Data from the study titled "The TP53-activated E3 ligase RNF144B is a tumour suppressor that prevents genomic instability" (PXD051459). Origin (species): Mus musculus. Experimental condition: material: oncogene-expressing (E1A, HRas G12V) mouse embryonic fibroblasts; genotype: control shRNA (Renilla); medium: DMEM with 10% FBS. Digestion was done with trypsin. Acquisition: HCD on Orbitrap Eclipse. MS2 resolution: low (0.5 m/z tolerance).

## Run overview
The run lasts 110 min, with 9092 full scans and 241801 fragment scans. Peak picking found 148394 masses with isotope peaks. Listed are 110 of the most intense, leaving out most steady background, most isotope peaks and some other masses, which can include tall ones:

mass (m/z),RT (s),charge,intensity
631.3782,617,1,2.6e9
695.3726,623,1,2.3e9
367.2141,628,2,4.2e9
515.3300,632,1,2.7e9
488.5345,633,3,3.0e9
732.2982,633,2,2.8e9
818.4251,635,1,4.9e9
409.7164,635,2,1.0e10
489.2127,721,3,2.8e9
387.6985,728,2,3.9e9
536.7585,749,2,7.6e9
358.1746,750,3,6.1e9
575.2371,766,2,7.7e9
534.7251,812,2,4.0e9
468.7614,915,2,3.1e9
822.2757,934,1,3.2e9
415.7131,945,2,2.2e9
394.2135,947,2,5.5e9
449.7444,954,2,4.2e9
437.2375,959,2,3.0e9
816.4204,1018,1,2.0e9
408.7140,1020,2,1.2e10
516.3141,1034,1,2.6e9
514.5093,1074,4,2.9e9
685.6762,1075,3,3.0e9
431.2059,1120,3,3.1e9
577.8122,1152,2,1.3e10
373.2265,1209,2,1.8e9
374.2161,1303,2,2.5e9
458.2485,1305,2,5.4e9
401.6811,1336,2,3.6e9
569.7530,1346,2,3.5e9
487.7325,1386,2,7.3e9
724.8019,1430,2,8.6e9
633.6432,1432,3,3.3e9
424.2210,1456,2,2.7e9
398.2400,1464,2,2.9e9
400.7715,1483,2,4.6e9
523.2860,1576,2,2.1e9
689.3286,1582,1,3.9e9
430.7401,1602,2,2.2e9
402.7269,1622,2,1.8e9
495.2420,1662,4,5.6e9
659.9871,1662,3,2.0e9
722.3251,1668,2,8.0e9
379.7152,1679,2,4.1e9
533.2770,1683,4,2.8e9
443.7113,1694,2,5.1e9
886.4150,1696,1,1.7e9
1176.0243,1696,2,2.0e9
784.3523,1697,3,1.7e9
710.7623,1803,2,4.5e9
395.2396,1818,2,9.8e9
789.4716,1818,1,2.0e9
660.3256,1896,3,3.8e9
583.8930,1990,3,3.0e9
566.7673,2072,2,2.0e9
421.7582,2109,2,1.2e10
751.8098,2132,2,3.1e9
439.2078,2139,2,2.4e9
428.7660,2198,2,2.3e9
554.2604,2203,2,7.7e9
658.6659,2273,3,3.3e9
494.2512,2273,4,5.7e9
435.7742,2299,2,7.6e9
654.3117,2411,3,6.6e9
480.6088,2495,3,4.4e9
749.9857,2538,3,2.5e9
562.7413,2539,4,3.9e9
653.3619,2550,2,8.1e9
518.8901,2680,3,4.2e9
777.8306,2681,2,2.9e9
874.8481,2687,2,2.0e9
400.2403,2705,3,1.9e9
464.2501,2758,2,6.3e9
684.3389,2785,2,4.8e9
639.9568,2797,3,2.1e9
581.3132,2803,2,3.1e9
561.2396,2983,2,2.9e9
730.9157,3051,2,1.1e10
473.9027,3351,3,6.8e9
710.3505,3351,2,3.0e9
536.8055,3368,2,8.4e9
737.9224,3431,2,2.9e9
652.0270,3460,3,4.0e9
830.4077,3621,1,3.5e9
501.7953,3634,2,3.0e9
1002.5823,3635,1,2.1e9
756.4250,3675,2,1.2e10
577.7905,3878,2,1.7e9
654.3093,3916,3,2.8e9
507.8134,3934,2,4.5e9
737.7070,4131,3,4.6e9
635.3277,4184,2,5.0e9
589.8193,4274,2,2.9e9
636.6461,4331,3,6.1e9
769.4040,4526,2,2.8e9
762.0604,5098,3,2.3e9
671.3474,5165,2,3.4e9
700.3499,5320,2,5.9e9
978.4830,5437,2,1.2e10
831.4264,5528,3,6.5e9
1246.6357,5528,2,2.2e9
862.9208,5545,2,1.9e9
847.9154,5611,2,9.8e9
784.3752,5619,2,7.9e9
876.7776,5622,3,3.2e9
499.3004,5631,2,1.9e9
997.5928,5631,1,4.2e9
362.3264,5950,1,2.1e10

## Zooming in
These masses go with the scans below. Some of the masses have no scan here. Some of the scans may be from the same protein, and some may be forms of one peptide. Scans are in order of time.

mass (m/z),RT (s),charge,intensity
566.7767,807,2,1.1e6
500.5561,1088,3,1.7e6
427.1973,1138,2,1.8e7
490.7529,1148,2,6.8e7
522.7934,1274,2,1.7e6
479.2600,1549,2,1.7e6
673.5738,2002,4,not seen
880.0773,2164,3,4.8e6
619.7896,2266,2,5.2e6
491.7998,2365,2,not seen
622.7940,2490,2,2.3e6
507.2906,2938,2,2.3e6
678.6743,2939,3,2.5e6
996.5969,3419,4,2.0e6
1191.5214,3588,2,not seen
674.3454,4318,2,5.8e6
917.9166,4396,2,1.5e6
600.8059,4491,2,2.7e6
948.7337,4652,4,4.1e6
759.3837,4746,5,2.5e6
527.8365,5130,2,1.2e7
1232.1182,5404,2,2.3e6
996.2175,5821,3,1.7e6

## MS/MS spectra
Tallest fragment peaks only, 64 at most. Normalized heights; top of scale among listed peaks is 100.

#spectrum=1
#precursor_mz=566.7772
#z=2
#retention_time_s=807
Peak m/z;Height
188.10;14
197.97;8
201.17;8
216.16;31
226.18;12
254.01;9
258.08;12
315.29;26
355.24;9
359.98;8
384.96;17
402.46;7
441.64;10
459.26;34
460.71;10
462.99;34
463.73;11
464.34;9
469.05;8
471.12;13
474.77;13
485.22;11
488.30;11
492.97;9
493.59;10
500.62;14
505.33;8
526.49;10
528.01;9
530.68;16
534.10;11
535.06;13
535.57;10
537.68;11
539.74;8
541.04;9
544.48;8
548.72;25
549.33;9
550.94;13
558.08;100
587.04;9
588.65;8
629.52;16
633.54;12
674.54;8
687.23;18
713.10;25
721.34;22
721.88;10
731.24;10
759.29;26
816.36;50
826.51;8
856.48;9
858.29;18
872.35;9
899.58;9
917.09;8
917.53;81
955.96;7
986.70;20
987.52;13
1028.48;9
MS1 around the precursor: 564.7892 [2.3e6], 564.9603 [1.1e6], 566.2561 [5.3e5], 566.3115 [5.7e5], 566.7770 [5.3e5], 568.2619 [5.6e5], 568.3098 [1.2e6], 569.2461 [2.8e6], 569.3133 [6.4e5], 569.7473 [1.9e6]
Matches:
1. NTTEEVGSPAK, 0.99
Source protein: Terminal uridylyltransferase 7 (Tut7, Q5BLK4)
Peak annotations: a2 = 188.10; b2-H2O = 197.97; y2-NH3 = 201.17; b2 = 216.16; y3 = 315.29; y4 = 402.46; y5 = 459.26; prec-H2O 2+ = 558.08; b6 = 674.54; y7 = 687.23; b7 = 731.24; y8 = 816.36; y9 = 917.53

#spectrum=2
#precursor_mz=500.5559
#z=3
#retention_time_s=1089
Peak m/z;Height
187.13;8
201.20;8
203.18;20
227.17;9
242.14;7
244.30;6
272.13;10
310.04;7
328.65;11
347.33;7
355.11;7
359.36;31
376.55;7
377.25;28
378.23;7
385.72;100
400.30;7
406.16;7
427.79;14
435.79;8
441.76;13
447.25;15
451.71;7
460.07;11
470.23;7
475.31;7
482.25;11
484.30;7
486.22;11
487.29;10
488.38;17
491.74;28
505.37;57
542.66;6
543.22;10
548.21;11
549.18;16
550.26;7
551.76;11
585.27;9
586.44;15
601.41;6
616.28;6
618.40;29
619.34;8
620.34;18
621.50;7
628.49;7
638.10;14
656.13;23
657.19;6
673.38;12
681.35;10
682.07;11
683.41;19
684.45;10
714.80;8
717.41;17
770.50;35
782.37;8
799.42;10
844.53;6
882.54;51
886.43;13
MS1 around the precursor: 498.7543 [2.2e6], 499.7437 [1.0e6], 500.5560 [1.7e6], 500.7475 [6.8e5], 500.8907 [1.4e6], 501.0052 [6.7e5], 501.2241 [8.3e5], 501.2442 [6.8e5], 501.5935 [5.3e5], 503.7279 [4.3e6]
Matches:
1. AN[Deamidated]GHC[Carbamidomethyl]DPEIQTTR, 0.98
Source protein: CTTNBP2 N-terminal-like protein (Cttnbp2nl, Q99LJ0)
Peak annotations: b2 = 187.13; b3-NH3 = 227.17; b6 2+ = 328.65; y3 or b7 2+ = 377.25; b8 2+ = 441.76; y4-NH3 = 488.38; y4 = 505.37; y5-NH3 = 601.41; y5 = 618.40; y5 isotope = 619.34; b6 = 656.13; b6 isotope = 657.19; y12 2+ = 714.80; y7 = 844.53; b8 = 882.54

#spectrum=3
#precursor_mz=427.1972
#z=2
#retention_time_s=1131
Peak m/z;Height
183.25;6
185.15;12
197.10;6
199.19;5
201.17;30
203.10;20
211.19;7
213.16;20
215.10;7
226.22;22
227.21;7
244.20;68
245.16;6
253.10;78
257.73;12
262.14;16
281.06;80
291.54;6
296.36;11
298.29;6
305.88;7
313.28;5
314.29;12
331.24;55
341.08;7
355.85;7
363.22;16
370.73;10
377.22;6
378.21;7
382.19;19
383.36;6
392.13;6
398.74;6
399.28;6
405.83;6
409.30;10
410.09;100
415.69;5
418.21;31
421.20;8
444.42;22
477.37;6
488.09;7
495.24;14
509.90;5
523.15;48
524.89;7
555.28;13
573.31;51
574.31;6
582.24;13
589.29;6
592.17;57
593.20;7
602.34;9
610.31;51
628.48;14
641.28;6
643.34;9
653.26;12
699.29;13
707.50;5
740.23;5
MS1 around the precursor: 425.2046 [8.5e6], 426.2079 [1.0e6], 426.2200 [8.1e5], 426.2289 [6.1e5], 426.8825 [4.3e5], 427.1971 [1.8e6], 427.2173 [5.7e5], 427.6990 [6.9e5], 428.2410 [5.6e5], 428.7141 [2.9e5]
Matches:
1. SSSSSSSPK, 0.98
Source protein: Heterogeneous nuclear ribonucleoprotein L-like (Hnrnpll, Q921F4)
Peak annotations: y2-H2O = 226.22; y2 = 244.20; y5 2+ = 253.10; b3 = 262.14; y3-H2O = 313.28; y3-NH3 = 314.29; y3 = 331.24; a6 = 495.24; b6 = 523.15; a7 = 582.24; y6 or b7-H2O = 592.17; b7 = 610.31

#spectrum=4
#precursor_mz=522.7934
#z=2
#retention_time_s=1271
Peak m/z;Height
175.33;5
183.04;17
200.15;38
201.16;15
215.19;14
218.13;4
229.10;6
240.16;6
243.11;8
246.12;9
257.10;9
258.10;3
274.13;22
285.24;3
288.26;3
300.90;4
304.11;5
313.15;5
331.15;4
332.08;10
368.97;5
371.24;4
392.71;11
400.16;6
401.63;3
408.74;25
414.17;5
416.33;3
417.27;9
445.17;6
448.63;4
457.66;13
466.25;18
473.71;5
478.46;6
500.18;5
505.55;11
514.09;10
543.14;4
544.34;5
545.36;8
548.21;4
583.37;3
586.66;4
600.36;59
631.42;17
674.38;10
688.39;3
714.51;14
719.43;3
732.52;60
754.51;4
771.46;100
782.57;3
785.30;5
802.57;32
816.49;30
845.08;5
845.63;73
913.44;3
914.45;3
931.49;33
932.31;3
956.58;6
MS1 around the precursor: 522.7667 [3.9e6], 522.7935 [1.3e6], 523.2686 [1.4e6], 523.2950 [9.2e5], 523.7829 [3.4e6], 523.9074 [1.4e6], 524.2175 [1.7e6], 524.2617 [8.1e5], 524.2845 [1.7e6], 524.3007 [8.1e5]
Matches:
1. LSGREIDVR, 0.45
2. ISGREIDVR, 0.45
Source protein: Heterogeneous nuclear ribonucleoprotein M (Hnrnpm, Q9D0E1) (or a close relative)
Peak annotations for the leading candidate: b2-H2O = 183.04; b2 = 201.16; b3-H2O = 240.16; y2-NH3 = 257.10; y2 = 274.13; y3-H2O = 371.24; y8 2+ = 466.25; prec-H2O 2+ = 514.09; y5 = 631.42; b7 = 771.46; y8-H2O = 913.44; y8-NH3 = 914.45; y8 = 931.49; y8 isotope = 932.31

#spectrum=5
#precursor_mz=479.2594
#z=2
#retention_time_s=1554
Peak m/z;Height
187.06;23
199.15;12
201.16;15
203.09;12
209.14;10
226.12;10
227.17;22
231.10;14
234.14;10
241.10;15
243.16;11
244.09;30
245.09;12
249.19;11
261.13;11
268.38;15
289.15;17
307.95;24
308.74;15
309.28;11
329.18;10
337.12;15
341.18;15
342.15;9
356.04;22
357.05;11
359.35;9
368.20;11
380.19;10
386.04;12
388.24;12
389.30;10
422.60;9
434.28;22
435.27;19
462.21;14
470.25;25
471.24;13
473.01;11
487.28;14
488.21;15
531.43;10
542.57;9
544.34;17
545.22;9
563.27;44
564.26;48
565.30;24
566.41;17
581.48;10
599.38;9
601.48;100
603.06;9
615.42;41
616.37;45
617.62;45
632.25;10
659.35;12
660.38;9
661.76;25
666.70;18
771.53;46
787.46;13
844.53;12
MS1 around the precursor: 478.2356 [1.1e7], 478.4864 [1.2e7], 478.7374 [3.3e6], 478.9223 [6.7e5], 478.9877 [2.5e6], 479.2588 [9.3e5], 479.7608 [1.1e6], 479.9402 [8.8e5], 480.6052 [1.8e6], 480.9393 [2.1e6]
Matches:
1. GEGLGGQALR, 0.99
Source protein: Pericentrin (Pcnt, P48725)
Peak annotations: b2 = 187.06; b3-H2O = 226.12; b3 = 244.09; a4 = 329.18; y3 = 359.35; y4 = 487.28; y5 = 544.34; b7 = 599.38; y6 = 601.48; y8 = 771.53

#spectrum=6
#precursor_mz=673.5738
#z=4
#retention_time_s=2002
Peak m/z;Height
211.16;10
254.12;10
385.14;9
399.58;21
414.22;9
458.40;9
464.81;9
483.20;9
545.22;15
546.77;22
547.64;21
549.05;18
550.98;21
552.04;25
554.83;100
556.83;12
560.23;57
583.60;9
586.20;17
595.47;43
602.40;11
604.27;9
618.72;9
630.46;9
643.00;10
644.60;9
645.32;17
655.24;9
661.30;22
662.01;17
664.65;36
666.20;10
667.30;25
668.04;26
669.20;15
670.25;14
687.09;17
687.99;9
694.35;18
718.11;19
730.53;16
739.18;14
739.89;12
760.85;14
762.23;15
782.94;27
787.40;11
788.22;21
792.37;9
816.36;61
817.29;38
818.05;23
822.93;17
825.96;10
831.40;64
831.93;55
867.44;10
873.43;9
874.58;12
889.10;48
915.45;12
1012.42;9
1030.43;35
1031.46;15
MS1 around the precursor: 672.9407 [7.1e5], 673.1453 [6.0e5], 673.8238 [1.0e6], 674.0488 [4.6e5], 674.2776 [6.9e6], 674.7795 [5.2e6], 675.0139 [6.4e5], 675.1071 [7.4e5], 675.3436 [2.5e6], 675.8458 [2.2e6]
Matches:
1. REGAGDTEVDPSEQQPQQHNLSLR, 0.90
Source protein: Death-inducer obliterator 1 (Dido1, Q8C9B9)
Peak annotations: b4 = 414.22; b9 2+ = 458.40; y14 3+ = 554.83; b6 = 586.20; y5 = 602.40; y13 2+ = 782.94; b8 = 816.36; b8 isotope = 817.29; y14 2+ = 831.40; y7 = 867.44; y15 2+ = 889.10; b9 = 915.45; b10-H2O = 1012.42; b10 = 1030.43; b10 isotope = 1031.46

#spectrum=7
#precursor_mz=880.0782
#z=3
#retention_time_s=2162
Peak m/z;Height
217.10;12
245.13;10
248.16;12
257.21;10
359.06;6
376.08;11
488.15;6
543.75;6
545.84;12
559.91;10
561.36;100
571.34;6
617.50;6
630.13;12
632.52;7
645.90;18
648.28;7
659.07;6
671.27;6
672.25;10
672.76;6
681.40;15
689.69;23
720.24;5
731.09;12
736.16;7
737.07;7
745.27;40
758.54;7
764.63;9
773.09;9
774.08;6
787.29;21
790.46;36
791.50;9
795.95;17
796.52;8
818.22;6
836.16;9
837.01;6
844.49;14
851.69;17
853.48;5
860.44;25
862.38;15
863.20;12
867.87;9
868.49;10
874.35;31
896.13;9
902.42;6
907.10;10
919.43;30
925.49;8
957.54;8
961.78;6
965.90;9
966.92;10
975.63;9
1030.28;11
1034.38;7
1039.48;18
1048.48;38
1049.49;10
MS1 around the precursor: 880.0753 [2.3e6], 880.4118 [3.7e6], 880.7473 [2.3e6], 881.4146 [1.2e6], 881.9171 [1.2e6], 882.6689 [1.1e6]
Matches:
1. KKPFMLDEEGDAQTEETQPSETK, 0.99
Source protein: Eukaryotic translation initiation factor 2 subunit 2 (Eif2s2, Q99L45)
Peak annotations: y2 = 248.16; b2 = 257.21; b9 2+ = 559.91; y5 = 561.36; b5 = 632.52; b11 2+ = 645.90; y6-H2O = 671.27; y6-NH3 or b12-H2O 2+ = 672.25; b12 2+ = 681.40; b13 2+ or b6 = 745.27; y7 = 790.46; y7 isotope = 791.50; b14 2+ = 795.95; b7 or b15 2+ = 860.44; prec-H2O 3+ = 874.35; y8-NH3 = 902.42; y8 = 919.43; b17 2+ = 975.63; b18 2+ = 1039.48; y9 = 1048.48; y9 isotope = 1049.49

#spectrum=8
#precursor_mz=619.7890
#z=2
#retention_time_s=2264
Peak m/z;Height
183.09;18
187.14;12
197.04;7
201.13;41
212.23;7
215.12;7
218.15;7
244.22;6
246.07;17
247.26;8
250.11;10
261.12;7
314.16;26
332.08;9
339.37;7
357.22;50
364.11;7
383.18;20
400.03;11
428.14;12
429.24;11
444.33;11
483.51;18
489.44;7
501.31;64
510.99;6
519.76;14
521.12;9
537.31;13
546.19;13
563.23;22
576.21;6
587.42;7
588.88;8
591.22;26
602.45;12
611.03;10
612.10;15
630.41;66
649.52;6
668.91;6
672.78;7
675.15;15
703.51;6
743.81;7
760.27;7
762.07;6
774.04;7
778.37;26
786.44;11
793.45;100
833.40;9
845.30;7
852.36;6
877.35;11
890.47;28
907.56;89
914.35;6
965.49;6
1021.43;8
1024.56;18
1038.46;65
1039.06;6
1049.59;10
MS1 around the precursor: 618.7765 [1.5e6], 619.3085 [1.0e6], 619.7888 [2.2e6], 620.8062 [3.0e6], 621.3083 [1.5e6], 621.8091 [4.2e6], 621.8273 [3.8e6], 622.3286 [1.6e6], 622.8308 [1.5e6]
Matches:
1. EAMNYEGSPIK, 0.99
Source protein: Nucleophosmin (Npm1, Q61937)
Peak annotations: b2-H2O = 183.09; b2 = 201.13; b3-H2O = 314.16; b3 = 332.08; y3-H2O = 339.37; y3 = 357.22; b4-H2O = 428.14; y4 = 444.33; y5 = 501.31; y9 2+ = 519.76; b5-H2O = 591.22; prec-H2O 2+ = 611.03; y6 = 630.41; b7-NH3 = 778.37; y7 = 793.45; y8-NH3 = 890.47; y8 = 907.56; y9-NH3 = 1021.43; y9 = 1038.46

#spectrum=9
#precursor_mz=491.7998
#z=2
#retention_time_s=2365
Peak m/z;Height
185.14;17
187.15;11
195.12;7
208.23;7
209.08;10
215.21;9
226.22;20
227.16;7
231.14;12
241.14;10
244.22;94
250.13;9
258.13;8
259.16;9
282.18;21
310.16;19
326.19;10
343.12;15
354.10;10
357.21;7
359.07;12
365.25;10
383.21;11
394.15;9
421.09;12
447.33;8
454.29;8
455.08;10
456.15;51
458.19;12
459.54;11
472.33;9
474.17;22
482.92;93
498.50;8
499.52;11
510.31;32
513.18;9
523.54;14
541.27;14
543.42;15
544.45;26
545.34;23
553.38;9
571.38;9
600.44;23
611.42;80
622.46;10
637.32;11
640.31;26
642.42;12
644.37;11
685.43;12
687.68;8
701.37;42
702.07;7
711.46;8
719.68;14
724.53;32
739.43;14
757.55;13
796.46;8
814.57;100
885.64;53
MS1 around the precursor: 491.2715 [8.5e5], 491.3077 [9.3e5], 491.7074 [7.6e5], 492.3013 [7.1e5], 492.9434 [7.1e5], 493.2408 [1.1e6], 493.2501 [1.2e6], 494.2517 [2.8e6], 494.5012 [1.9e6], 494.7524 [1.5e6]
Matches:
1. PALTSAVVPK, 0.99
Source protein: Death-inducer obliterator 1 (Dido1, Q8C9B9)
Peak annotations: y2-H2O = 226.22; y2 = 244.22; b3 = 282.18; y3-NH3 = 326.19; y3 = 343.12; b4-H2O = 365.25; b4 = 383.21; prec-H2O 2+ = 482.92; b6 = 541.27; y6 = 600.44; b7 = 640.31; y7 = 701.37; b8 = 739.43; y8-H2O = 796.46; y8 = 814.57; y9 = 885.64

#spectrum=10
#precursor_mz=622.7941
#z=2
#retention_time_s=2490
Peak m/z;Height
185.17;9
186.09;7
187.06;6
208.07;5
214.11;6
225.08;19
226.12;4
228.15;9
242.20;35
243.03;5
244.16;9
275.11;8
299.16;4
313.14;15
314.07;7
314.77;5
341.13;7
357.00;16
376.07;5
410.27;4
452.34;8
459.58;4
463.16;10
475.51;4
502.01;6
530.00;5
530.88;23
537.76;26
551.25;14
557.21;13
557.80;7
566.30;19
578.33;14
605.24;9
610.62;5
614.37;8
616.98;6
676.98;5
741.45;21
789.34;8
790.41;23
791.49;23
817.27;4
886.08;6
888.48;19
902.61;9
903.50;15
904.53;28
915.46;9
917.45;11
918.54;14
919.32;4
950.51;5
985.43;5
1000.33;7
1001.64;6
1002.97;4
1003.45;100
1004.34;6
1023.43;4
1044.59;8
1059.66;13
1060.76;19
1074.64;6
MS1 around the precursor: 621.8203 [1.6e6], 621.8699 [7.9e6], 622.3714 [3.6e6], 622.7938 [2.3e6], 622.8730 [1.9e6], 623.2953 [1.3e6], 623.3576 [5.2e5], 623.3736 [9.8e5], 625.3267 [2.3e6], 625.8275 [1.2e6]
Matches:
1. LQDFYDSTAGK, 0.99
Source protein: 5'-deoxynucleotidase HDDC2 (Hddc2, Q3SXD3)
Peak annotations: a2 = 214.11; b2-NH3 = 225.08; b2 = 242.20; y3 = 275.11; y5 = 463.16; y10 2+ = 566.30; y6 = 578.33; y7 = 741.45; y8 = 888.48; y9-H2O = 985.43; y9 = 1003.45; y9 isotope = 1004.34; b9-H2O = 1023.43

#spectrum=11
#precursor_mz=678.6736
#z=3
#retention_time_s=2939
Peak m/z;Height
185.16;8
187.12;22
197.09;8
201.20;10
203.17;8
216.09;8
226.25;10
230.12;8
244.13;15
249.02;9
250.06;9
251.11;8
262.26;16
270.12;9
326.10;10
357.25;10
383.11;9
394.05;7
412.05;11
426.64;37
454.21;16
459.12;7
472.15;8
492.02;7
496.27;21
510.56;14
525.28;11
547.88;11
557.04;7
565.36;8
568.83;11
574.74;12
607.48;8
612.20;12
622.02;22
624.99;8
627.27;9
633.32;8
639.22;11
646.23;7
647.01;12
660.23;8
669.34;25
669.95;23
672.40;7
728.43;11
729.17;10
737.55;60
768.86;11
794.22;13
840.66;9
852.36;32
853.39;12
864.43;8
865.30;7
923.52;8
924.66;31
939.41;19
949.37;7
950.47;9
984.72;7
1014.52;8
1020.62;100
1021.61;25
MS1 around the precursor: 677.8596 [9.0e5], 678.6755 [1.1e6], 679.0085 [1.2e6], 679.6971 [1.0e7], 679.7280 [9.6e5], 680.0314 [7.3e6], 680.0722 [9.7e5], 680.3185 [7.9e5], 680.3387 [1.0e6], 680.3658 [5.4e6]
Matches:
1. SVSSSLPVEGAPAPQMPHSR, 0.99
Source protein: 3'-5' exoribonuclease 1 (Eri1, Q7TMF2)
Peak annotations: b2 = 187.12; y2-H2O = 244.13; y2 = 262.26; y12 3+ or y7 2+ = 426.64; y14 3+ = 492.02; y4 = 496.27; y11 2+ = 574.74; y5 = 627.27; y12 2+ = 639.22; y14 2+ = 737.55; y15 2+ = 794.22; y7 = 852.36; y7 isotope = 853.39; y8 = 923.52; y18 2+ = 924.66; b11 = 1014.52; y9 = 1020.62; y9 isotope = 1021.61

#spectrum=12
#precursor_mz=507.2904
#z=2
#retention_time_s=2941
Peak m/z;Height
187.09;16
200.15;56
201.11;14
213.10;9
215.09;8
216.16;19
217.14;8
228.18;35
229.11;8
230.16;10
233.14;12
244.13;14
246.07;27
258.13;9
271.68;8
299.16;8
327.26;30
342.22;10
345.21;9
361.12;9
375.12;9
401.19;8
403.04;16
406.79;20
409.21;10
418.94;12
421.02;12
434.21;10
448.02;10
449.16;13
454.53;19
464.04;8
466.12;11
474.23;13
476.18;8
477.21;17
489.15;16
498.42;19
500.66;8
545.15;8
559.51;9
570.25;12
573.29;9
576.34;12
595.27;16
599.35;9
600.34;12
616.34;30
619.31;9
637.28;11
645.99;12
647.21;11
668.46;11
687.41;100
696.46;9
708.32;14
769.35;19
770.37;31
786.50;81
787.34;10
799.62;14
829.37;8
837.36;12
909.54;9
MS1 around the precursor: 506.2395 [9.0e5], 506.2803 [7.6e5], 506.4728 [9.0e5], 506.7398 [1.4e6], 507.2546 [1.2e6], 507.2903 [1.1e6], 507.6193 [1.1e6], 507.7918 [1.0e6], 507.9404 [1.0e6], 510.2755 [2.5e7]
Matches:
1. LAAAAALGEAR, 0.99
Source protein: Zinc finger protein 707 (Zfp707, F6QUN2)
Peak annotations: a3 or y2-H2O = 228.18; y2 = 246.07; a4 = 299.16; b4 = 327.26; y3 = 375.12; prec-H2O 2+ = 498.42; y5 = 545.15; y6 = 616.34; y7 = 687.41; y9 = 829.37

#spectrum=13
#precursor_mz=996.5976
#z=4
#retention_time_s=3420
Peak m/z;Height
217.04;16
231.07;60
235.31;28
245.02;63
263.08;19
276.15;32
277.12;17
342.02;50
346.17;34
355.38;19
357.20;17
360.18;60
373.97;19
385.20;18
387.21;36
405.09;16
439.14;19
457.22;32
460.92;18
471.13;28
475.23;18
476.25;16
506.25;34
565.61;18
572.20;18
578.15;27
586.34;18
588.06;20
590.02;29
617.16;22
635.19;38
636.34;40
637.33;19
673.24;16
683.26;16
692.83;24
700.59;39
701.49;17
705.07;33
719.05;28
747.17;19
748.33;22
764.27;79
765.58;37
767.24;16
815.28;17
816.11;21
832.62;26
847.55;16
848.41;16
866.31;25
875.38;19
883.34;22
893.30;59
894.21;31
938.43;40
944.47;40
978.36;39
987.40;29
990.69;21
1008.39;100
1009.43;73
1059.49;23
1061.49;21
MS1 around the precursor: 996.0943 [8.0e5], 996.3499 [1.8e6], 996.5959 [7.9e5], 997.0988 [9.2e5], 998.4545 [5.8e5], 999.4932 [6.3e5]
Matches:
1. VKLDEDDEDDDEDDEDDEDDDDDDFDEEETEEK via the M+2 peak, 0.99
Source protein: Nucleophosmin (Npm1, Q61937)
Peak annotations: y2 = 276.15; y3 = 405.09; y4 = 506.25; b10 2+ = 588.06; y5 = 635.19; b6-NH3 = 683.26; y6 = 764.27; b13 2+ = 767.24; b7 = 815.28; y7-H2O = 875.38; y7 = 893.30; y7 isotope = 894.21; b8 = 944.47; y8 = 1008.39; y8 isotope = 1009.43; b9 = 1059.49

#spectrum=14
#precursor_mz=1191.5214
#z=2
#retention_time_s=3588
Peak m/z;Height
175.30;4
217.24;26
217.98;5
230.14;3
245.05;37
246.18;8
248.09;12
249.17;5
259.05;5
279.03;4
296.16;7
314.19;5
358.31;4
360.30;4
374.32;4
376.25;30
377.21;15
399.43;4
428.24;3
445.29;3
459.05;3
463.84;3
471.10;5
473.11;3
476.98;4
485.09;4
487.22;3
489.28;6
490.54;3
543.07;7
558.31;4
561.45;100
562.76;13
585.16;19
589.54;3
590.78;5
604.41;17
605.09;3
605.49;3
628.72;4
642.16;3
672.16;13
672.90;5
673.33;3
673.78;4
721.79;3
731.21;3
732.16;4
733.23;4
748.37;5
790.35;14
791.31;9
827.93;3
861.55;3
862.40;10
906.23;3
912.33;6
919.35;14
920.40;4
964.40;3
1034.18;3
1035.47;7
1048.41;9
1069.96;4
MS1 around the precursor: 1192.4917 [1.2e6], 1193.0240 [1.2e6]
Relative to scan 7, this peptide measures about 256.18 Da lighter. The peaks in common include scan 7's y2, y5, y7 and y9. Shifted by that mass: that scan's b5 to 376.25 (b3 here).
Matches:
1. PFMLDEEGDAQTEETQPSETK, 0.99
Source protein: Eukaryotic translation initiation factor 2 subunit 2 (Eif2s2, Q99L45)
Peak annotations: a2 = 217.24; y2-H2O = 230.14; b2 = 245.05; y2 = 248.09; b3 = 376.25; b4-H2O = 471.10; b4 = 489.28; y5 = 561.45; b5 = 604.41; y6-NH3 = 672.16; y7 = 790.35; b7 = 862.40; b8 or y8 = 919.35; y9 = 1048.41

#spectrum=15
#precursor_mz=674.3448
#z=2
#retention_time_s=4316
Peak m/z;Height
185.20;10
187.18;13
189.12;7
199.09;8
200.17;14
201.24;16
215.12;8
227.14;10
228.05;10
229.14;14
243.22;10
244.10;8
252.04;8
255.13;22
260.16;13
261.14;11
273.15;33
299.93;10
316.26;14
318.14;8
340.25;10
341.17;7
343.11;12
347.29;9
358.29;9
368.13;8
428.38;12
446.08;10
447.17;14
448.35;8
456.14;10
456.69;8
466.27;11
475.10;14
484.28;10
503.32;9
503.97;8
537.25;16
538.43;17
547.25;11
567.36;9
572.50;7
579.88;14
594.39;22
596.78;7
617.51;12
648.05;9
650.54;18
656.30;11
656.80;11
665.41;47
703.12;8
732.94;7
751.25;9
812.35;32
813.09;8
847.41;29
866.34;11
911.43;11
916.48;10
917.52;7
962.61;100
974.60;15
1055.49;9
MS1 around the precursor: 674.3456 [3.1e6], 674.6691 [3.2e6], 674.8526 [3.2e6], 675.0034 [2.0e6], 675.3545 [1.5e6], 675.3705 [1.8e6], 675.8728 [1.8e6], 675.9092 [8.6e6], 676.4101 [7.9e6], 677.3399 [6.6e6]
Matches:
1. EMLTQELENLK, 0.90
Source protein: Pericentrin (Pcnt, P48725)
Peak annotations: b2-H2O or y2-NH3 = 243.22; y2 = 260.16; a4 = 447.17; b4 = 475.10; y4 = 503.32; prec-H2O 2+ = 665.41; y8 or b8 = 974.60

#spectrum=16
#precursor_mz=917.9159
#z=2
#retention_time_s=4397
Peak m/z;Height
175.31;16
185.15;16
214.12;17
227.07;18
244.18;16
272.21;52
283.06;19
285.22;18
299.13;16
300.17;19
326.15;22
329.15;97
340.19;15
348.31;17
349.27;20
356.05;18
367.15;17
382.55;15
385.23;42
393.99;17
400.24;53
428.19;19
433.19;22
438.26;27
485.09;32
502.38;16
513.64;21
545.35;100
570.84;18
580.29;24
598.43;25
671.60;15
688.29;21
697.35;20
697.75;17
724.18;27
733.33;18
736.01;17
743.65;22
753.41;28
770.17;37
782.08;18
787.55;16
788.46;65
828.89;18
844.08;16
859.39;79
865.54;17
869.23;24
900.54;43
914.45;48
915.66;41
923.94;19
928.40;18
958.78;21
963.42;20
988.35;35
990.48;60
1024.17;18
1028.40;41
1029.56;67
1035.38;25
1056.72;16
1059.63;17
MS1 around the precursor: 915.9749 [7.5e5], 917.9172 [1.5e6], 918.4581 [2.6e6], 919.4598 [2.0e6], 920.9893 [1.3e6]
Matches:
1. DGVGVGISC[Carbamidomethyl]MAQDC[Carbamidomethyl]PLR, 0.99
Source protein: E3 ubiquitin-protein ligase ARIH2 (Arih2, Q9Z1K6)
Peak annotations: y1 = 175.31; a3 = 244.18; b3 = 272.21; b4 = 329.15; y3 = 385.23; a5 = 400.24; b5 = 428.19; b6 = 485.09; y4 = 545.35; b7-H2O = 580.29; b7 = 598.43; y6 = 788.46; y7 = 859.39; y8 = 990.48; b11-H2O = 1029.56

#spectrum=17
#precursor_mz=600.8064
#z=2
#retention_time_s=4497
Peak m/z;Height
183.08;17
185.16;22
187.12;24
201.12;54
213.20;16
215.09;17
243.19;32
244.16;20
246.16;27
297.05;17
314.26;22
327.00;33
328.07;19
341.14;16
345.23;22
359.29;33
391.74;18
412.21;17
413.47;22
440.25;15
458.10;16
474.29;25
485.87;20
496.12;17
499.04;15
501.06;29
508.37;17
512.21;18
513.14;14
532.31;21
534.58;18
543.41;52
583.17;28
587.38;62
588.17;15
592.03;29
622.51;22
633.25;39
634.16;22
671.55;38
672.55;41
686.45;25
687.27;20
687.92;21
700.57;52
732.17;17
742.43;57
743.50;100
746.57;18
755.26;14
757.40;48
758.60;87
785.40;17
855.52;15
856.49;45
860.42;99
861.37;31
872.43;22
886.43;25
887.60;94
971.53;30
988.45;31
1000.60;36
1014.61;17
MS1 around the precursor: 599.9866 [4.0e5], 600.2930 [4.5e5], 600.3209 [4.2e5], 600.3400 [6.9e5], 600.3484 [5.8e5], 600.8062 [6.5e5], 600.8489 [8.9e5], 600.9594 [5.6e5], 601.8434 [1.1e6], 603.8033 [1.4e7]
Matches:
1. DPQC[Carbamidomethyl]LLDLAR, 0.99
Source protein: EKC/KEOPS complex subunit Tp53rkb (Tp53rkb, Q99PW4)
Peak annotations: a2 = 185.16; b2 = 213.20; y2 = 246.16; b3 = 341.14; y3 = 359.29; y4 = 474.29; b4 = 501.06; y9 2+ = 543.41; y5 = 587.38; prec-H2O 2+ = 592.03; y6 = 700.57; y7 = 860.42; y7 isotope = 861.37; y8 = 988.45

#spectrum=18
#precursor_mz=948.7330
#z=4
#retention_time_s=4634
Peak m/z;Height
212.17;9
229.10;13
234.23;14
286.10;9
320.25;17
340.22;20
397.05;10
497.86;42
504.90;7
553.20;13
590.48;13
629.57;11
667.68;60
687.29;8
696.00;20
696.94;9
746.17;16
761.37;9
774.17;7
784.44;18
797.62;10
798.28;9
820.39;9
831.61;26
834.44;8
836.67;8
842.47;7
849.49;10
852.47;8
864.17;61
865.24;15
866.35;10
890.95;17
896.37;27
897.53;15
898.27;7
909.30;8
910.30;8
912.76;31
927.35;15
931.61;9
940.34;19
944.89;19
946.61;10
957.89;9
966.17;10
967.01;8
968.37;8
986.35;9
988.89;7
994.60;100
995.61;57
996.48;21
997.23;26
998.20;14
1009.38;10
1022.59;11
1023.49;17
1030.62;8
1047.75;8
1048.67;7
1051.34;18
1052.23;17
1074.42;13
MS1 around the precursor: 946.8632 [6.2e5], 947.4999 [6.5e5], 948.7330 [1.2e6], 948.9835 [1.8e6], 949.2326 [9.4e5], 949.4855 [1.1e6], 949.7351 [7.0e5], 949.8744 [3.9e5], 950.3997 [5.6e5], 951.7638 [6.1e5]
Matches:
1. GDFFPPERPQQLPHGLGGIGMGLGPGGQPIDANHLSK, 0.90
Source protein: Heterogeneous nuclear ribonucleoprotein M (Hnrnpm, Q9D0E1)
Peak annotations: y2 = 234.23; b3 = 320.25; y9 2+ = 497.86; y11 2+ = 590.48; y13 2+ = 667.68; y14 2+ = 696.00; y7 = 784.44; b15 2+ = 852.47; y8 = 897.53; b16 2+ = 909.30; y19 2+ = 931.61; b8 = 946.61; b18 2+ or b29 3+ = 966.17; y21 2+ = 988.89; y9 = 994.60; y9 isotope = 995.61; b19 2+ = 1022.59; b20 2+ = 1051.34

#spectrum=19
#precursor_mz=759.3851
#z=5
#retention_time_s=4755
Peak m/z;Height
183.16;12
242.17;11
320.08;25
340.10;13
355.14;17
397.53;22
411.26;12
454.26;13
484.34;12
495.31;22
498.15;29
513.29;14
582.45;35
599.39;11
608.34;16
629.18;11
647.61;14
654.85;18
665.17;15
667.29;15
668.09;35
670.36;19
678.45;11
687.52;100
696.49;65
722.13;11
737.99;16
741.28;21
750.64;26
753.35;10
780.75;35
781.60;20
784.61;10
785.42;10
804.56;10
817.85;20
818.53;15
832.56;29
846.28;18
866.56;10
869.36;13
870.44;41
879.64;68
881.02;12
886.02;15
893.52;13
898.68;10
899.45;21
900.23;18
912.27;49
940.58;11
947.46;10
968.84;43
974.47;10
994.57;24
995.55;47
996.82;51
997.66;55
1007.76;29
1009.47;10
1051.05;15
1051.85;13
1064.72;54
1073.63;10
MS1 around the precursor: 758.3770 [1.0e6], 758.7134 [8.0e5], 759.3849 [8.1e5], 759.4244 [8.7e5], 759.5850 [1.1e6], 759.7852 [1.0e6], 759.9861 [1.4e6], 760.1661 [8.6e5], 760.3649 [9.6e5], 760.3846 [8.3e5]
Relative to scan 18, the neutral mass is about 0.99 Da heavier. Shared peaks include that scan's b3, b20 2+, y13 2+ and y14 2+.
Matches:
1. GDFFPPERPQQLPHGLGGIGMGLGPGGQPIDAN[Deamidated]HLSK, 0.85
Source protein: Heterogeneous nuclear ribonucleoprotein M (Hnrnpm, Q9D0E1)
Peak annotations: b3 = 320.08; y4 = 484.34; y5 = 599.39; y13 2+ = 668.09; y6 = 670.36; y14 2+ = 696.49; y9 = 995.55; b20 2+ = 1051.05

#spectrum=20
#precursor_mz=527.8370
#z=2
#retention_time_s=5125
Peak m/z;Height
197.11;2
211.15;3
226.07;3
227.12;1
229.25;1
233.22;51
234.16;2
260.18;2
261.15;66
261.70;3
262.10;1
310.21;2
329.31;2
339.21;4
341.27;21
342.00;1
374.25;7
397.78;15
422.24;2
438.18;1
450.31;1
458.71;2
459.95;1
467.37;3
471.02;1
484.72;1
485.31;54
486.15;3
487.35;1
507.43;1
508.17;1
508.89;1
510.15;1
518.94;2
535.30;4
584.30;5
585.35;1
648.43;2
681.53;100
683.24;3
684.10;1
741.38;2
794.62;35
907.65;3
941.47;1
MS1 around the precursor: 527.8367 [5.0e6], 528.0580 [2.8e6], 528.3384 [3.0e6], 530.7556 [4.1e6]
Matches:
1. M[Oxidation]LLLPPKVK, 0.98
Source protein: Germinal-center associated nuclear protein (Mcm3ap, Q9WUU9)
Peak annotations: a2 = 233.22; b2 = 261.15; y6 2+ = 341.27; y7 2+ = 397.78; b5 = 584.30; b5 isotope = 585.35; y6 = 681.53; y7 = 794.62; y8 = 907.65

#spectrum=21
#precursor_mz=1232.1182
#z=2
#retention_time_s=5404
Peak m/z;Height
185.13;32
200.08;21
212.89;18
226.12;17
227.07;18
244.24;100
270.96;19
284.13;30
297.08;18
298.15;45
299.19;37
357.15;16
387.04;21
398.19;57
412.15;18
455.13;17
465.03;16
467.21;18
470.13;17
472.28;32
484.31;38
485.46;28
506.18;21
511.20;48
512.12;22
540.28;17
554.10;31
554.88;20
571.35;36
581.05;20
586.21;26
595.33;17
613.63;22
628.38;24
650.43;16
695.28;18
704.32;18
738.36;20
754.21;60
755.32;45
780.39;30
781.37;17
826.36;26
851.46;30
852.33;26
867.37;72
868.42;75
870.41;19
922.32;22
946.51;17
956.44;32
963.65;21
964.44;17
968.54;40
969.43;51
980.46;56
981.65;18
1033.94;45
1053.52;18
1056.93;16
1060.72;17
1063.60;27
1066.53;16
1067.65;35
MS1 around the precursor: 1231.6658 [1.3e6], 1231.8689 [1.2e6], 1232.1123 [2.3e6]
Matches:
1. LALVHDMAEC[Carbamidomethyl]IVGDIAPADN[Deamidated]IPK, 0.95
Source protein: 5'-deoxynucleotidase HDDC2 (Hddc2, Q3SXD3)
Peak annotations: b2 = 185.13; y2-H2O = 226.12; y2 = 244.24; b3 = 298.15; y3 = 357.15; y4 = 472.28; y7-NH3 = 738.36; b7 = 780.39; b7 isotope = 781.37; y8 = 826.36; b8 = 851.46; b9 = 980.46; b9 isotope = 981.65; y19 2+ = 1033.94

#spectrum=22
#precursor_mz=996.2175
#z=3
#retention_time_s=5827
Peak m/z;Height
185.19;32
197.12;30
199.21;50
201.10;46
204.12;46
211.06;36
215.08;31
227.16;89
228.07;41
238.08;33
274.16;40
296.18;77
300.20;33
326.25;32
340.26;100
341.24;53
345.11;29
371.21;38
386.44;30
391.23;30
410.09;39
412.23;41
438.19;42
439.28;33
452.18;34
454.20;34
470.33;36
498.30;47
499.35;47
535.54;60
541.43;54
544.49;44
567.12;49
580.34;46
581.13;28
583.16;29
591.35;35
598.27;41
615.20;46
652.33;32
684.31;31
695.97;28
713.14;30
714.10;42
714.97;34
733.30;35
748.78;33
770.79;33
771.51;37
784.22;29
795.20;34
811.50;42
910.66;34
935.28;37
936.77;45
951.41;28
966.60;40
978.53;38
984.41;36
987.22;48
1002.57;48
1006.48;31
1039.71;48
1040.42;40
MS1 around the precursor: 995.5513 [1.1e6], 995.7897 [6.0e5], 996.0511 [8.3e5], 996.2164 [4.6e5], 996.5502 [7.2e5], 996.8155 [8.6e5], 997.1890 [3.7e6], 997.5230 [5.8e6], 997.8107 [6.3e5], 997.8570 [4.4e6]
Matches:
1. LLEEAQLQDLEKALVLANPEVSLWHK, 0.55
Peak annotations: a2 = 199.21; b2 = 227.16; y3 = 470.33; y4 = 583.16; b6 = 684.31; b9 = 1040.42

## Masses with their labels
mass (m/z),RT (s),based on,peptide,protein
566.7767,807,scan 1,NTTEEVGSPAK,Tut7
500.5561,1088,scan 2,AN[Deamidated]GHC[Carbamidomethyl]DPEIQTTR,Cttnbp2nl
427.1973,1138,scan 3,SSSSSSSPK,Hnrnpll
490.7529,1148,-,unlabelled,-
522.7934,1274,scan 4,LSGREIDVR (I or L uncertain),Hnrnpm (or a close relative)
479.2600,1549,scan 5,GEGLGGQALR,Pcnt
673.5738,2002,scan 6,REGAGDTEVDPSEQQPQQHNLSLR,Dido1
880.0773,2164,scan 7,KKPFMLDEEGDAQTEETQPSETK,Eif2s2
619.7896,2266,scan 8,EAMNYEGSPIK,Npm1
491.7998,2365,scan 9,PALTSAVVPK,Dido1
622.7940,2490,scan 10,LQDFYDSTAGK,Hddc2
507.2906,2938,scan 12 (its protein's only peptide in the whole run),LAAAAALGEAR,Zfp707 (rests on one peptide)
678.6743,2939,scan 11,SVSSSLPVEGAPAPQMPHSR,Eri1
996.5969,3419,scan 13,VKLDEDDEDDDEDDEDDEDDDDDDFDEEETEEK via the M+2 peak,Npm1
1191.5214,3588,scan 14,PFMLDEEGDAQTEETQPSETK,Eif2s2
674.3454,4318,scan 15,EMLTQELENLK,Pcnt
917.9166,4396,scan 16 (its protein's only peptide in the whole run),DGVGVGISC[Carbamidomethyl]MAQDC[Carbamidomethyl]PLR,Arih2 (rests on one peptide)
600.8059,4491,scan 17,DPQC[Carbamidomethyl]LLDLAR,Tp53rkb
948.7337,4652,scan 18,GDFFPPERPQQLPHGLGGIGMGLGPGGQPIDANHLSK,Hnrnpm
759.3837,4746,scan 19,GDFFPPERPQQLPHGLGGIGMGLGPGGQPIDAN[Deamidated]HLSK,Hnrnpm
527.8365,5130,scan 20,M[Oxidation]LLLPPKVK,Mcm3ap
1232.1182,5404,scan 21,LALVHDMAEC[Carbamidomethyl]IVGDIAPADN[Deamidated]IPK,Hddc2
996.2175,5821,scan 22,LLEEAQLQDLEKALVLANPEVSLWHK (uncertain),-

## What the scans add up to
- Scans 4, 18 and 19: 2 peptides of Heterogeneous nuclear ribonucleoprotein M (Hnrnpm, Q9D0E1). These scans cover residues 285-321 and 716-724 of its 729 residues. 1 of the peptides could also come from a close relative.
- Scans 5 and 15: 2 peptides of Pericentrin (Pcnt, P48725). These scans cover residues 761-771 and 1505-1514 of its 2898 residues.
- Scans 6 and 9: 2 peptides of Death-inducer obliterator 1 (Dido1, Q8C9B9). These scans cover residues 37-60 and 998-1007 of its 2256 residues.
- Scans 7 and 14: 2 peptides of Eukaryotic translation initiation factor 2 subunit 2 (Eif2s2, Q99L45). These scans cover residues 20-42 of its 331 residues.
- Scans 8 and 13: 2 peptides of Nucleophosmin (Npm1, Q61937). These scans cover residues 63-73 and 156-188 of its 292 residues.
- Scans 10 and 21: 2 peptides of 5'-deoxynucleotidase HDDC2 (Hddc2, Q3SXD3). These scans cover residues 68-90 and 159-169 of its 199 residues.